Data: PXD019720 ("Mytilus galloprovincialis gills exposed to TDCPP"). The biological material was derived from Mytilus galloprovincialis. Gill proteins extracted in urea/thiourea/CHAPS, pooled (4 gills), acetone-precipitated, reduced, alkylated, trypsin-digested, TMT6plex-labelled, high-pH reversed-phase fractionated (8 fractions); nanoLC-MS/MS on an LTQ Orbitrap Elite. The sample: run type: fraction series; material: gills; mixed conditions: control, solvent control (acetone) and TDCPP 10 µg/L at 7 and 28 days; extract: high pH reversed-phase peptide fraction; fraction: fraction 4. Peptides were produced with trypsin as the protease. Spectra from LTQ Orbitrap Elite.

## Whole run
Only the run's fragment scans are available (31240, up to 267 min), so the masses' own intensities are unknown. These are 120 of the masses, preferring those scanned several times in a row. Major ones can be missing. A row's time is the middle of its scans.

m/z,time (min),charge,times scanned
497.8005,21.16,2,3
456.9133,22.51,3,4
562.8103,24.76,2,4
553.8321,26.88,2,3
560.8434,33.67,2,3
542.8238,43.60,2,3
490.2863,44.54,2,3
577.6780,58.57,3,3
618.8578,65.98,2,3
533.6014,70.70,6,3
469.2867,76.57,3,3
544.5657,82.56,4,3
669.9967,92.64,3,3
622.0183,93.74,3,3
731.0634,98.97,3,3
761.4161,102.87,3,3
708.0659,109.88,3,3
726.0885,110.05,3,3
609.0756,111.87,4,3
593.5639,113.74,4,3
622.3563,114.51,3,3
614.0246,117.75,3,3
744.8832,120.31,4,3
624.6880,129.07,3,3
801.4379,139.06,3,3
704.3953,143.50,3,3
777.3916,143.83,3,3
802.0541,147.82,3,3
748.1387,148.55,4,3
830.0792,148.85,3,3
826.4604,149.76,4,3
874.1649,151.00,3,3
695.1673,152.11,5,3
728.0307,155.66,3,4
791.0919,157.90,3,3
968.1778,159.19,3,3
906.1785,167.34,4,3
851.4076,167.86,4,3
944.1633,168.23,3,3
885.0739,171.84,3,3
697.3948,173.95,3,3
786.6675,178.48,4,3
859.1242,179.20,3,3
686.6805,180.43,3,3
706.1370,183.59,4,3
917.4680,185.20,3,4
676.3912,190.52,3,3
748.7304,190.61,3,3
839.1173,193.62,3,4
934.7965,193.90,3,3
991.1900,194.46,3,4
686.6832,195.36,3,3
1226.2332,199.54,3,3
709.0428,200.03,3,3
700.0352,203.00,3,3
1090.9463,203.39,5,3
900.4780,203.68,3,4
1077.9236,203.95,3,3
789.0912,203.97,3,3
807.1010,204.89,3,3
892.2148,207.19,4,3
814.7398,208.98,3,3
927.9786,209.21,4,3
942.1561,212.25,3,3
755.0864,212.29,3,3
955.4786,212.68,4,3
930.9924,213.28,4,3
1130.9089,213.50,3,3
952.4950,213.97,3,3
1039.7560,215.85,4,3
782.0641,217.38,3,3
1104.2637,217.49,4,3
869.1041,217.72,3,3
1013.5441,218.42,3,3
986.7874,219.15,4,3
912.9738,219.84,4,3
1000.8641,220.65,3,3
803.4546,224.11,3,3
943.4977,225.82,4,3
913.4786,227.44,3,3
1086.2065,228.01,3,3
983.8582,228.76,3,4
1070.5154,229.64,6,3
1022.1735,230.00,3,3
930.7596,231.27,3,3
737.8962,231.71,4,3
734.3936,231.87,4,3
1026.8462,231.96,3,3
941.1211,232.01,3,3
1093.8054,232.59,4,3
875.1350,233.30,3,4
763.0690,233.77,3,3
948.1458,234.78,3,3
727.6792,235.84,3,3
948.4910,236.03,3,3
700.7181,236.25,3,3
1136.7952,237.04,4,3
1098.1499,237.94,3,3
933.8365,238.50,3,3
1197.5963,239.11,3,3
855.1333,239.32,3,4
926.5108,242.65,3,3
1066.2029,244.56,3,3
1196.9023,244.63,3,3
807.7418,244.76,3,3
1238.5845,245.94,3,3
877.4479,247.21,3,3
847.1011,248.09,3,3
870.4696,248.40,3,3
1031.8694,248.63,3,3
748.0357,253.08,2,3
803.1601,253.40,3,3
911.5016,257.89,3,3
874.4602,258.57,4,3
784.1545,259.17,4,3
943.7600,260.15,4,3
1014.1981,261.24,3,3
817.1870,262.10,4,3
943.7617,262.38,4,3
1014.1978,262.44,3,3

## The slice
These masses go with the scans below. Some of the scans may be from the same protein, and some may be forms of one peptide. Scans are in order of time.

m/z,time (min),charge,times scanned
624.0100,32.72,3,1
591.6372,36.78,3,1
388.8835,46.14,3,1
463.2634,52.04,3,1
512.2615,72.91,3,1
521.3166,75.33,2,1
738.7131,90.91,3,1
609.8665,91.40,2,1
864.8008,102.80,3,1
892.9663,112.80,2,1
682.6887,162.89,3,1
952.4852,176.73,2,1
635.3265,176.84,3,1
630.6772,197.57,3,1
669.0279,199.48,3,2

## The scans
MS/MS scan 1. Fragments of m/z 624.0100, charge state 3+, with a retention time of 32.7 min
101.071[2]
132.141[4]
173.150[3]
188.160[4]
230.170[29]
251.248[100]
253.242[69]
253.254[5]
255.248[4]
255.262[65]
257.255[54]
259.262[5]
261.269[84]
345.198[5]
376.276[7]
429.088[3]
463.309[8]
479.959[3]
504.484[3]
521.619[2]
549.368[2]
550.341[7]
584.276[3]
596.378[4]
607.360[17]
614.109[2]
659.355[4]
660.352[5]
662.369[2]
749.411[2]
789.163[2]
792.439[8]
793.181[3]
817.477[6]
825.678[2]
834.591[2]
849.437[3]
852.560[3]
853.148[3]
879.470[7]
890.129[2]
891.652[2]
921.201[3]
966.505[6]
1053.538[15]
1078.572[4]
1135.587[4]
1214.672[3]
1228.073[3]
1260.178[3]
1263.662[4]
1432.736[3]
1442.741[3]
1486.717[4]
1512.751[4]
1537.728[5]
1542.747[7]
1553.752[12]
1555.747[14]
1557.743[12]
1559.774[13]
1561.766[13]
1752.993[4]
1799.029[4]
Assignment: [TMT6plex]-DK[TMT6plex]DSSSGQGSSK[TMT6plex] 0.90
Source protein: MADS-box transcription enhancer factor 2A (MGAL_10B044649, A0A8B6FEN9)
Peak identities: {"y1": 376.276, "y2": 463.309, "y3": 550.341, "y4": 607.360, "y6": 792.439, "y7": 879.470, "y8": 966.505, "y9": 1053.538, "b1": 345.198, "b3": 817.477, "b6": 1078.572, "b7": 1135.587, "b8": 1263.662, "Imm-Q": 101.071, "tag ion": 230.170}

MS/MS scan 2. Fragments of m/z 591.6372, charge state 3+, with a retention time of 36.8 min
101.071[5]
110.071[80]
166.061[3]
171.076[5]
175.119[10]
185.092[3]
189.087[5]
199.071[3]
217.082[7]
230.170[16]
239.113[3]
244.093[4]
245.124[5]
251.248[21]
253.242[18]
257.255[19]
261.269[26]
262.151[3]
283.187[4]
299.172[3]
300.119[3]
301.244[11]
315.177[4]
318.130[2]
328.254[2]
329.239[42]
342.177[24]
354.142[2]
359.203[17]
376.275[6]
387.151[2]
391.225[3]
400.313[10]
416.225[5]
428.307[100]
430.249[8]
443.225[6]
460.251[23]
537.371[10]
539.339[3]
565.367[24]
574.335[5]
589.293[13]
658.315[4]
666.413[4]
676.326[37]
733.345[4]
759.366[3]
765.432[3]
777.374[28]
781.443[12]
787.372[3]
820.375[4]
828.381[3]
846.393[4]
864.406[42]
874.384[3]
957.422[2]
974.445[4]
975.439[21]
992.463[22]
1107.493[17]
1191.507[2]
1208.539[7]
Assignment: [TMT6plex]-VVHTDQSTSETPSR 0.99
Source protein: MADS-box transcription enhancer factor 2A (MGAL_10B044649, A0A8B6FEN9)
Peak identities: {"y1": 175.119, "y2": 262.151, "y3": 359.203, "y4": 460.251, "y5": 589.293, "y6": 676.326, "y7": 777.374, "y8": 864.406, "y9": 992.463, "y10": 1107.493, "y11": 1208.539, "b1": 329.239, "b2": 428.307, "b3": 565.367, "b3++": 283.187, "b4": 666.413, "b5": 781.443, "b5++": 391.225, "y2-NH3": 245.124, "y3-NH3": 342.177, "y4-NH3": 443.225, "y6-H2O": 658.315, "y7-H2O": 759.366, "y8-H2O": 846.393, "y9-H2O": 974.445, "y9-NH3": 975.439, "y11-NH3": 1191.507, "a1": 301.244, "a2": 400.313, "a3": 537.371, "internal-ST-H2O": 171.076, "internal-PS": 185.092, "internal-ST": 189.087, "internal-TD-H2O": 199.071, "internal-TD": 217.082, "internal-HT": 239.113, "internal-DQ": 244.093, "internal-TSE-H2O": 300.119, "internal-TSE": 318.130, "internal-HTD": 354.142, "Imm-Q": 101.071, "Imm-H": 110.071, "tag ion": 230.170}

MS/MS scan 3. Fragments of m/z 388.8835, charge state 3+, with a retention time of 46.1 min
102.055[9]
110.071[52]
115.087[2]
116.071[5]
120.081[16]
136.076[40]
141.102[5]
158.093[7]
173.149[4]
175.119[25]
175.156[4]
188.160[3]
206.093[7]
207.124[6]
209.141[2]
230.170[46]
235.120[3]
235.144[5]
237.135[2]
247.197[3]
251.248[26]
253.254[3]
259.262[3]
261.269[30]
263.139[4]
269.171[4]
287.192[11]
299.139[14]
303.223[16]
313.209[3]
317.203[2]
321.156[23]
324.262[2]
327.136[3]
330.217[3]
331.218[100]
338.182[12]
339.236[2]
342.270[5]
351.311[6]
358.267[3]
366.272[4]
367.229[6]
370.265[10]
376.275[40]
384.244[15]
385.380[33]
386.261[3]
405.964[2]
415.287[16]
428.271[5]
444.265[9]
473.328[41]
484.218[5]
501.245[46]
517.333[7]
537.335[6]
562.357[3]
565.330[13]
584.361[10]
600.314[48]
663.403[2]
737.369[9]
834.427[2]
Assignment: [TMT6plex]-TPHVYYR 0.99
Source protein: Ubiquitin carboxyl-terminal hydrolase 9/24 (MGAL_10B029378, A0A8B6BZS0)
Peak identities: {"y1": 175.119, "y2": 338.182, "y3": 501.245, "y4": 600.314, "y5": 737.369, "y6": 834.427, "b1": 331.218, "b2": 428.271, "b3": 565.330, "y1-NH3": 158.093, "y2-NH3": 321.156, "y3-NH3": 484.218, "a1": 303.223, "a3": 537.335, "internal-PH-CO": 207.124, "internal-HV-CO": 209.141, "internal-PH": 235.120, "internal-VY-CO": 235.144, "internal-HV": 237.135, "internal-VY": 263.139, "internal-YY-CO": 299.139, "internal-YY": 327.136, "Imm-H": 110.071, "Imm-Y": 136.076, "tag ion": 230.170}

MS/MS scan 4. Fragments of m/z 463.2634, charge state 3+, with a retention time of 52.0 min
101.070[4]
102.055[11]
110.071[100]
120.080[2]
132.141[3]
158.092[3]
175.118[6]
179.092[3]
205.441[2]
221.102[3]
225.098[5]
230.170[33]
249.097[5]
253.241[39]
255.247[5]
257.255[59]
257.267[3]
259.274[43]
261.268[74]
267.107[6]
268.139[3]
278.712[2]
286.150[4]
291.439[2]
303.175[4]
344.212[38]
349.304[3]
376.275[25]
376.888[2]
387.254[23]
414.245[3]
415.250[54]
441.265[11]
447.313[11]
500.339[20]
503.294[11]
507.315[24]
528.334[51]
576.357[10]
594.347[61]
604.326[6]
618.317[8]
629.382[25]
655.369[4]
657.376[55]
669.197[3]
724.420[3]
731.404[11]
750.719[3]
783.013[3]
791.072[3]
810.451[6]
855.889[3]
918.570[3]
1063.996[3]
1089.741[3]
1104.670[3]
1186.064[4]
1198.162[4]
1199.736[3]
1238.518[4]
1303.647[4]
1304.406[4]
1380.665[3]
Assignment: [TMT6plex]-GGAIEHSMK[TMT6plex] 0.99
Source protein: Uncharacterized protein (MGAL_10B077408, A0A8B6H3J5)
Peak identities: {"y1": 376.275, "y2": 507.315, "y3": 594.347, "y4": 731.404, "b2": 344.212, "b3": 415.250, "b4": 528.334, "b5": 657.376, "a3": 387.254, "a4": 500.339, "a5": 629.382, "internal-HS": 225.098, "internal-EH-H2O": 249.097, "internal-EH": 267.107, "Imm-E": 102.055, "Imm-H": 110.071, "tag ion": 230.170}

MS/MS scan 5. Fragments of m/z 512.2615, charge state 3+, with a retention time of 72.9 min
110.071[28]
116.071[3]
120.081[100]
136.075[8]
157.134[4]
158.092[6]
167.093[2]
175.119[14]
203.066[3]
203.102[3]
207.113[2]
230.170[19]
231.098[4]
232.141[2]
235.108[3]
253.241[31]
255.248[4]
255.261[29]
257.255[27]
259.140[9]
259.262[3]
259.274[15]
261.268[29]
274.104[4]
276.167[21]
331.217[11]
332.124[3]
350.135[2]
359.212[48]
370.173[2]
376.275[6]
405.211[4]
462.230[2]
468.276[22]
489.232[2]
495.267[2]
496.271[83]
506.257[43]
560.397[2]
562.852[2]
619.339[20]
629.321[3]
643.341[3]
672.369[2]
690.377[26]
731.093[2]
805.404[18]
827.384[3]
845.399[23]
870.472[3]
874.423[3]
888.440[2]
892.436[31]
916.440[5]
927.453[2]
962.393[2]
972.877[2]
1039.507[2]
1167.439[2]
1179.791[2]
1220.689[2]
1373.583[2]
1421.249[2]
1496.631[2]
Assignment: [TMT6plex]-EHFSDAITETR 0.99
Source protein: Coiled-coil-helix-coiled-coil-helix domain-containing protein 3, mitochondrial (MGAL_10B029209, A0A8B6HGJ1)
Peak identities: {"y1": 175.119, "y2": 276.167, "y3": 405.211, "y4": 506.257, "y5": 619.339, "y6": 690.377, "y7": 805.404, "y8": 892.436, "y9": 1039.507, "b1": 359.212, "b2": 496.271, "b3": 643.341, "b5": 845.399, "b6": 916.440, "y1-NH3": 158.092, "y2-NH3": 259.140, "y4-NH3": 489.232, "y6-H2O": 672.369, "y8-H2O": 874.423, "b5-H2O": 827.384, "a1": 331.217, "a2": 468.276, "a6": 888.440, "internal-SD": 203.066, "internal-TE-CO": 203.102, "internal-FS-CO": 207.113, "internal-TE": 231.098, "internal-FS": 235.108, "internal-SDA": 274.104, "internal-FSD-H2O": 332.124, "internal-FSD": 350.135, "Imm-H": 110.071, "Imm-F": 120.081, "tag ion": 230.170}

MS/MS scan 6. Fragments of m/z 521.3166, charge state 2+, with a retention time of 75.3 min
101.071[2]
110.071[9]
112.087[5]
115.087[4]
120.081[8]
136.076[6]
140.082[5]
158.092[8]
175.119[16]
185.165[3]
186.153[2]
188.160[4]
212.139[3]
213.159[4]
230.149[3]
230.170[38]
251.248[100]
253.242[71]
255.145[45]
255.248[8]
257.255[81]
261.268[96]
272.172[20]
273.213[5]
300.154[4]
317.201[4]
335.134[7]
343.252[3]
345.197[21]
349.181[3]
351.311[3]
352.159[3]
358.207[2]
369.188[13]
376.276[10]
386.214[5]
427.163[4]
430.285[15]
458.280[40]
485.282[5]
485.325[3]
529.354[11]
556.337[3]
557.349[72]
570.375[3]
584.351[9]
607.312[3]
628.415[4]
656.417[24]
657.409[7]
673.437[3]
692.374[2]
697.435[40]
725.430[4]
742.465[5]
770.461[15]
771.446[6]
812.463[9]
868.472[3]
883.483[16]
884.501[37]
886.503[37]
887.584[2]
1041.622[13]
Assignment: [TMT6plex]-DLVVNPR 0.99
Source protein: Uncharacterized protein (MGAL_10B042154, A0A8B6FP06)
Peak identities: {"y1": 175.119, "y2": 272.172, "y3": 386.214, "y4": 485.282, "y5": 584.351, "y6": 697.435, "b1": 345.197, "b2": 458.280, "b3": 557.349, "b4": 656.417, "b5": 770.461, "y1-NH3": 158.092, "y2-NH3": 255.145, "y3-NH3": 369.188, "a1": 317.201, "a2": 430.285, "a3": 529.354, "a5": 742.465, "p": 1041.622, "Imm-R-NH3": 112.087, "tag ion": 230.170}

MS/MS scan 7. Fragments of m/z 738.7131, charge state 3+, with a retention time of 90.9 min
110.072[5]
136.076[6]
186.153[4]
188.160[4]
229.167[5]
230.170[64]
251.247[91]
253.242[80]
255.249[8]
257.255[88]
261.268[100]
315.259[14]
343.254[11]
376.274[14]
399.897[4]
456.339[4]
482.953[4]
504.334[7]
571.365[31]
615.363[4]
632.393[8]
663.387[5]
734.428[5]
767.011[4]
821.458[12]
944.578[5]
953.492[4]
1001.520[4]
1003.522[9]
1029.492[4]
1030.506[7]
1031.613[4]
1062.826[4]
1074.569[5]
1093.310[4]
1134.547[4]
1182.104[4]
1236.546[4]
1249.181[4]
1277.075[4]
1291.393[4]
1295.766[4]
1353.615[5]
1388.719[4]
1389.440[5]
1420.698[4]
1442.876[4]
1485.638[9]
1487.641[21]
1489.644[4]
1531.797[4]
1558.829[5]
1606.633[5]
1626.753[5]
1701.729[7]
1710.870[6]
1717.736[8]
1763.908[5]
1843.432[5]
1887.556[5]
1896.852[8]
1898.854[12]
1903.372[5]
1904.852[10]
Assignment: [TMT6plex]-ILDYSC[Carbamidomethyl]SQDRDQQK[TMT6plex] 0.99
Source protein: Ubiquitin carboxyl-terminal hydrolase 9/24 (MGAL_10B029378, A0A8B6BZS0)
Peak identities: {"y1": 376.274, "y2": 504.334, "y3": 632.393, "b1": 343.254, "b2": 456.339, "b3": 571.365, "b4": 734.428, "b5": 821.458, "y3-NH3": 615.363, "y6-NH3": 1001.520, "a1": 315.259, "Imm-Y": 136.076, "tag ion": 230.170}
Probable co-eluting peptide: [TMT6plex]-K[TMT6plex]VEESPPALDK[TMT6plex]APDQSAEK[TMT6plex]/4 at m/z 739.67, with y4 663.387, b4 944.578, y7 1003.522, b5 1031.613, y8 1074.569

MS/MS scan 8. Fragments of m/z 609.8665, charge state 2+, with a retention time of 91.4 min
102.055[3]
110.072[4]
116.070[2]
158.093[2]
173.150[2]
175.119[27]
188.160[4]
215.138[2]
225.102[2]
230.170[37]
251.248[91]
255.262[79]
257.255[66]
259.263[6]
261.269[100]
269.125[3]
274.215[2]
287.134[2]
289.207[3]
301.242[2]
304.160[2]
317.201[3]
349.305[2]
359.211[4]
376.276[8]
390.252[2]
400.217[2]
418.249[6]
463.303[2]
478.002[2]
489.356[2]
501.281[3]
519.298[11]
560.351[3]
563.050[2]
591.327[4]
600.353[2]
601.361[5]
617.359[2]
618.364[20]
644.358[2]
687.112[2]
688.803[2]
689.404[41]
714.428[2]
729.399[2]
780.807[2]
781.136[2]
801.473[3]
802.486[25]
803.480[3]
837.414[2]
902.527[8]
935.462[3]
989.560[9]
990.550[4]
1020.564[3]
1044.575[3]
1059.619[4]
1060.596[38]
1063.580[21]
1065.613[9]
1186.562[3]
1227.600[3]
Assignment: [TMT6plex]-STTVALIER 0.99
Source protein: ATP-binding cassette, subfamily B (MDR/TAP), member 1 (MGAL_10B000800, A0A8B6DW57)
Peak identities: {"y1": 175.119, "y2": 304.160, "y5": 601.361, "y7": 801.473, "y8": 902.527, "b1": 317.201, "b2": 418.249, "b3": 519.298, "b4": 618.364, "b5": 689.404, "b6": 802.486, "y1-NH3": 158.093, "y2-NH3": 287.134, "y3-NH3": 400.217, "b3-H2O": 501.281, "b4-H2O": 600.353, "a1": 289.207, "a2": 390.252, "Imm-E": 102.055, "tag ion": 230.170}

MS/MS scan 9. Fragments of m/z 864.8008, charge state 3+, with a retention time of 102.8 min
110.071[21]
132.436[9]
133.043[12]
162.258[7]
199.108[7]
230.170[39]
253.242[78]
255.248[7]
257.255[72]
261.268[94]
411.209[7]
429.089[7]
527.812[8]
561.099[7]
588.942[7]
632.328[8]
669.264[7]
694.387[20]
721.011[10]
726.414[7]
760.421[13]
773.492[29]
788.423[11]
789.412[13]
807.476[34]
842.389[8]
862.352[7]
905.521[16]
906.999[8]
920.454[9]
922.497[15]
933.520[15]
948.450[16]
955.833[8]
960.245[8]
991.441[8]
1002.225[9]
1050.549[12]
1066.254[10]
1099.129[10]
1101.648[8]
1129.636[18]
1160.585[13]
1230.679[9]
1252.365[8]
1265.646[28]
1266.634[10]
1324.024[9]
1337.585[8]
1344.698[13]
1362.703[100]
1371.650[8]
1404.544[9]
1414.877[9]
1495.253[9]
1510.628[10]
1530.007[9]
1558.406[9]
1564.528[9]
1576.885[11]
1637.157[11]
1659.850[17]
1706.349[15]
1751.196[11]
Assignment: [TMT6plex]-K[TMT6plex]ADC[Carbamidomethyl]PVTPSQQDIGVTYVR 0.99
Source protein: Short-chain collagen C4-like (MGAL_10B010155, A0A8B6FCM8)
Peak identities: {"y6": 694.387, "y7": 807.476, "y8": 922.497, "y9": 1050.549, "y11": 1265.646, "y12": 1362.703, "y15": 1659.850, "b3": 773.492, "b4": 933.520, "b6": 1129.636, "b7": 1230.679, "y10-H2O": 1160.585, "y12-H2O": 1344.698, "a4": 905.521, "a6": 1101.648, "Imm-C(cam)": 133.043, "tag ion": 230.170}

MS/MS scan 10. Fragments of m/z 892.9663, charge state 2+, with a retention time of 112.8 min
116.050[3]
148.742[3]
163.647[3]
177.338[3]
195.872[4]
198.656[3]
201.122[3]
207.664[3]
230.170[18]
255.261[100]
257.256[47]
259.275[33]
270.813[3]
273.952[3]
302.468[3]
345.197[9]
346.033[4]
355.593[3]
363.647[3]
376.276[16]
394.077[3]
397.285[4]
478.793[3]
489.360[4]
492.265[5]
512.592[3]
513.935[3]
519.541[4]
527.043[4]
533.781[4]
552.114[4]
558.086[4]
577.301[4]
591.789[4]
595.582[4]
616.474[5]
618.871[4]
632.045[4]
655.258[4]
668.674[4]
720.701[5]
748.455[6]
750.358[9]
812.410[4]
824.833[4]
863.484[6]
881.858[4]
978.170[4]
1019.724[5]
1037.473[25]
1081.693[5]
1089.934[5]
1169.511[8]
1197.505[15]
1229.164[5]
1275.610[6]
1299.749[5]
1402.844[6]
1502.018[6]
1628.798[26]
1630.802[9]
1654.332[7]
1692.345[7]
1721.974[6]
Assignment: [TMT6plex]-DFSGNTADC[Carbamidomethyl]VIK[TMT6plex] 0.99
Source protein: Uncharacterized protein (MGAL_10B081996, A0A8B6C387)
Peak identities: {"y1": 376.276, "y2": 489.360, "y4": 748.455, "y5": 863.484, "b1": 345.197, "b2": 492.265, "b5": 750.358, "b8": 1037.473, "b9": 1197.505, "a9": 1169.511, "tag ion": 230.170}

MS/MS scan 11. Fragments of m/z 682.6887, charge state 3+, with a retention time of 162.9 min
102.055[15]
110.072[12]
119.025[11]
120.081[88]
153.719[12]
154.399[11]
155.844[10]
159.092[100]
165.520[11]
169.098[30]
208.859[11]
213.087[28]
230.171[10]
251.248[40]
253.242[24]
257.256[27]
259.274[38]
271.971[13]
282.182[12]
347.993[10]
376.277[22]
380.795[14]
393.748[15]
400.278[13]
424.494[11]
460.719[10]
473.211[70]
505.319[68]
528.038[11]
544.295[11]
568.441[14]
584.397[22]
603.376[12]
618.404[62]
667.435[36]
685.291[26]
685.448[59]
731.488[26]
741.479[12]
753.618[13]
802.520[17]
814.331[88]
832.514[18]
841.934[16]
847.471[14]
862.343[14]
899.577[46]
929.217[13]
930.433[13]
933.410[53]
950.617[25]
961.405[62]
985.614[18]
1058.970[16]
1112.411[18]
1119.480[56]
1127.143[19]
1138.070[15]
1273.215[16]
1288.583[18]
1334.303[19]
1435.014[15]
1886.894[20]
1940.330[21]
Assignment: NRSDPDEFWPALLEK[TMT6plex] 0.99
Source protein: Uncharacterized protein (MGAL_10B042154, A0A8B6FP06)
Peak identities: {"y1": 376.277, "y2": 505.319, "y3": 618.404, "y4": 731.488, "y5": 802.520, "y6": 899.577, "b4": 473.211, "b6": 685.291, "b7": 814.331, "b8": 961.405, "a8": 933.410, "internal-PA": 169.098, "internal-DP": 213.087, "internal-PAL": 282.182, "Imm-E": 102.055, "Imm-F": 120.081, "Imm-W": 159.092, "tag ion": 230.171}

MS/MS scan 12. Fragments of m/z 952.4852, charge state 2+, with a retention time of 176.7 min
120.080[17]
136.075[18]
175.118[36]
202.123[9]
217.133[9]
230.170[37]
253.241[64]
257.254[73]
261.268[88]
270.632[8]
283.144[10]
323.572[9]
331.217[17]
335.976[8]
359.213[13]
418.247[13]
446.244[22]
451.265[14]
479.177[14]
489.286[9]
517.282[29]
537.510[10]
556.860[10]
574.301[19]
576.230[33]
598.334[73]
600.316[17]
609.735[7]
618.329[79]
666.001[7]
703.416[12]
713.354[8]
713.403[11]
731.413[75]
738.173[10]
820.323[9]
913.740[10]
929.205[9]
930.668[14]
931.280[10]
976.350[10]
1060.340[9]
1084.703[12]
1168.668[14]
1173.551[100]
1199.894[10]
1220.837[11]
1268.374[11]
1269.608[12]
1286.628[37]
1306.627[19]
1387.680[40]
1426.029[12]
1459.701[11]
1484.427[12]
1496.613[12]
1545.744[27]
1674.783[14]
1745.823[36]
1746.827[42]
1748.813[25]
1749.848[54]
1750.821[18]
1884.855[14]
Assignment: [TMT6plex]-ESATLPFSEDFYLR 0.99
Source protein: Ankyrin (MGAL_10B052103, A0A8B6H9A3)
Peak identities: {"y1": 175.118, "y3": 451.265, "y4": 598.334, "y5": 713.354, "y9": 1173.551, "y10": 1286.628, "y11": 1387.680, "y13": 1545.744, "b1": 359.213, "b2": 446.244, "b3": 517.282, "b4": 618.329, "b5": 731.413, "b10": 1306.627, "y10-NH3": 1269.608, "b4-H2O": 600.316, "b5-H2O": 713.403, "a1": 331.217, "a2": 418.247, "a3": 489.286, "a5": 703.416, "internal-FSED": 479.177, "internal-PFSED": 576.230, "Imm-F": 120.080, "Imm-Y": 136.075, "tag ion": 230.170}

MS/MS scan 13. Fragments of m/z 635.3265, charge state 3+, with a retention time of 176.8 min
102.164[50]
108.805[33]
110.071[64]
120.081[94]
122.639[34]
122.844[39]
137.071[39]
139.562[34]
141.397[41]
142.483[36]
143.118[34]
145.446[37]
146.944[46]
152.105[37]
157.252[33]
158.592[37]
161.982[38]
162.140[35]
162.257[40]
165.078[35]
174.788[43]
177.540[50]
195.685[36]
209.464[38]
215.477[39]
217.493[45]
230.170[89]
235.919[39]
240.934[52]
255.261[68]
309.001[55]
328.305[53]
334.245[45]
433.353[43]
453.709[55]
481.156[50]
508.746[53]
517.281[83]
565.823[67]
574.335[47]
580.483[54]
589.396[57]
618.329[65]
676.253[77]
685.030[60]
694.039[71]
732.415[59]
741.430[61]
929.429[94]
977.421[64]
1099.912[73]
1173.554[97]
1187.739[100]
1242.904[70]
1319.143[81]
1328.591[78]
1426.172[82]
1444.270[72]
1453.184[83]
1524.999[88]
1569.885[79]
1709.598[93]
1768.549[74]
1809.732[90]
The same neutral mass as scan 12, in a different charge state and at about the same time. The peaks in common include scan 12's b3, b4 and y9.
Assignment: [TMT6plex]-ESATLPFSEDFYLR 0.90
Source protein: Ankyrin (MGAL_10B052103, A0A8B6H9A3)
Peak identities: {"y7": 929.429, "y9": 1173.554, "b3": 517.281, "b4": 618.329, "Imm-F": 120.081, "tag ion": 230.170}

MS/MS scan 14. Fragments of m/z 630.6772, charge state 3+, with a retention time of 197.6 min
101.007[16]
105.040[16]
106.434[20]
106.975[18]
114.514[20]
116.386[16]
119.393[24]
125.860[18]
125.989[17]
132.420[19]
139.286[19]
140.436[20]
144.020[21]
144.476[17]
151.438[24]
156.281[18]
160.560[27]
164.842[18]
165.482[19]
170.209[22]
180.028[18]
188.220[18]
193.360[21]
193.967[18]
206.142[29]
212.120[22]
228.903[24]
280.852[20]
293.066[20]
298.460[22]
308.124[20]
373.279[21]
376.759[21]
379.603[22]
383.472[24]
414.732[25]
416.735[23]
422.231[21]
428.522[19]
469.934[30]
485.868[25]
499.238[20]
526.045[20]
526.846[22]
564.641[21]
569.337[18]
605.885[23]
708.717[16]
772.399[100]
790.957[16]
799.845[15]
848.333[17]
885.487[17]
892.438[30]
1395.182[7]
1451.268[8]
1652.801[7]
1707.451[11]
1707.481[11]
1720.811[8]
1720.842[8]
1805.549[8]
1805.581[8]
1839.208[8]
Assignment: [TMT6plex]-QLEGDILDVNEIFR 0.60
Source protein: t-SNARE coiled-coil homology domain-containing protein (MGAL_10B058852, A0A8B6D756), if the peptide is right
Peak identities: {"y7": 892.438, "b5": 772.399, "b6": 885.487}

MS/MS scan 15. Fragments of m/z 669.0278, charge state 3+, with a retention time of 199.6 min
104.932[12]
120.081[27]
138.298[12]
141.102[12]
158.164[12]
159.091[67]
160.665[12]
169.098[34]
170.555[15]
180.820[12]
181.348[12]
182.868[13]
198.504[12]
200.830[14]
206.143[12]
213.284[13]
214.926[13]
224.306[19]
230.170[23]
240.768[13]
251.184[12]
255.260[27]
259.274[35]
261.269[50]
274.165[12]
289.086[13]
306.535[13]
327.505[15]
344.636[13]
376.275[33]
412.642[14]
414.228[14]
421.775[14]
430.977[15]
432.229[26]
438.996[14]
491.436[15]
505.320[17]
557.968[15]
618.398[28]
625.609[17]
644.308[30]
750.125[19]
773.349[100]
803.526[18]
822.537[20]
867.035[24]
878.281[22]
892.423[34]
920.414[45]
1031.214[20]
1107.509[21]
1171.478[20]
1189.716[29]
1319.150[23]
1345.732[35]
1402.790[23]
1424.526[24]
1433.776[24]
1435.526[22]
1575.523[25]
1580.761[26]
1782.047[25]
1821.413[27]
Relative to scan 11, the neutral mass is about 40.98 Da lighter. Shared peaks include scan 11's y1, y2 and y3. Moved by the same mass: scan 11's b4 to 432.229 (b2 here), b6 to 644.308 (b4 here), b7 to 773.349 (b5 here), b8 to 920.414 (b6 here).
Assignment: [TMT6plex]-SDPDEFWPALLEK[TMT6plex] 0.95
Source protein: Uncharacterized protein (MGAL_10B042154, A0A8B6FP06)
Peak identities: {"y1": 376.275, "y2": 505.320, "y3": 618.398, "b2": 432.229, "b4": 644.308, "b5": 773.349, "b6": 920.414, "a6": 892.423, "Imm-F": 120.081, "Imm-W": 159.091, "tag ion": 230.170}

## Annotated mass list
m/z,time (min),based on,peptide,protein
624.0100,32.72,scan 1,[TMT6plex]-DK[TMT6plex]DSSSGQGSSK[TMT6plex],MADS-box transcription enhancer factor 2A (A0A8B6FEN9)
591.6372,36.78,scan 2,[TMT6plex]-VVHTDQSTSETPSR,MADS-box transcription enhancer factor 2A (A0A8B6FEN9)
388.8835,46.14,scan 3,[TMT6plex]-TPHVYYR,Ubiquitin carboxyl-terminal hydrolase 9/24 (A0A8B6BZS0)
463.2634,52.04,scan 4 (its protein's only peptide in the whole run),[TMT6plex]-GGAIEHSMK[TMT6plex],Uncharacterized protein (A0A8B6H3J5) (rests on one peptide)
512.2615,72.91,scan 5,[TMT6plex]-EHFSDAITETR,"Coiled-coil-helix-coiled-coil-helix domain-containing protein 3, mitochondrial (A0A8B6HGJ1)"
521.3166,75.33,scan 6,[TMT6plex]-DLVVNPR,Uncharacterized protein (A0A8B6FP06)
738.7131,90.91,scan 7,[TMT6plex]-ILDYSC[Carbamidomethyl]SQDRDQQK[TMT6plex],Ubiquitin carboxyl-terminal hydrolase 9/24 (A0A8B6BZS0)
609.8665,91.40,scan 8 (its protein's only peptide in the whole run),[TMT6plex]-STTVALIER,"ATP-binding cassette, subfamily B (MDR/TAP), member 1 (A0A8B6DW57) (rests on one peptide)"
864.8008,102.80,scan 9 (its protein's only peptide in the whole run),[TMT6plex]-K[TMT6plex]ADC[Carbamidomethyl]PVTPSQQDIGVTYVR,Short-chain collagen C4-like (A0A8B6FCM8) (rests on one peptide)
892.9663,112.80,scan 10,[TMT6plex]-DFSGNTADC[Carbamidomethyl]VIK[TMT6plex],Uncharacterized protein (A0A8B6C387)
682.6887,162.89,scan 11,NRSDPDEFWPALLEK[TMT6plex],Uncharacterized protein (A0A8B6FP06)
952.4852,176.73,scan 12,[TMT6plex]-ESATLPFSEDFYLR,Ankyrin (A0A8B6H9A3)
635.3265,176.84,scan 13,[TMT6plex]-ESATLPFSEDFYLR,Ankyrin (A0A8B6H9A3)
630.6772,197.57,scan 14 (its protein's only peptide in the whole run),[TMT6plex]-QLEGDILDVNEIFR (uncertain),"t-SNARE coiled-coil homology domain-containing protein (A0A8B6D756), if the peptide is right (rests on one peptide)"
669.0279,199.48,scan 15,[TMT6plex]-SDPDEFWPALLEK[TMT6plex],Uncharacterized protein (A0A8B6FP06)

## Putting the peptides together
- Scans 1 and 2: 2 peptides of MADS-box transcription enhancer factor 2A (MGAL_10B044649, A0A8B6FEN9). These scans cover residues 204-217 and 259-270 of its 409 residues.
- Scans 3 and 7: 2 peptides of Ubiquitin carboxyl-terminal hydrolase 9/24 (MGAL_10B029378, A0A8B6BZS0). These scans cover residues 539-552 and 597-603 of its 2217 residues.
- Scans 6, 11 and 15: 3 peptides of Uncharacterized protein (MGAL_10B042154, A0A8B6FP06). These scans cover residues 61-67 and 151-165 of its 617 residues.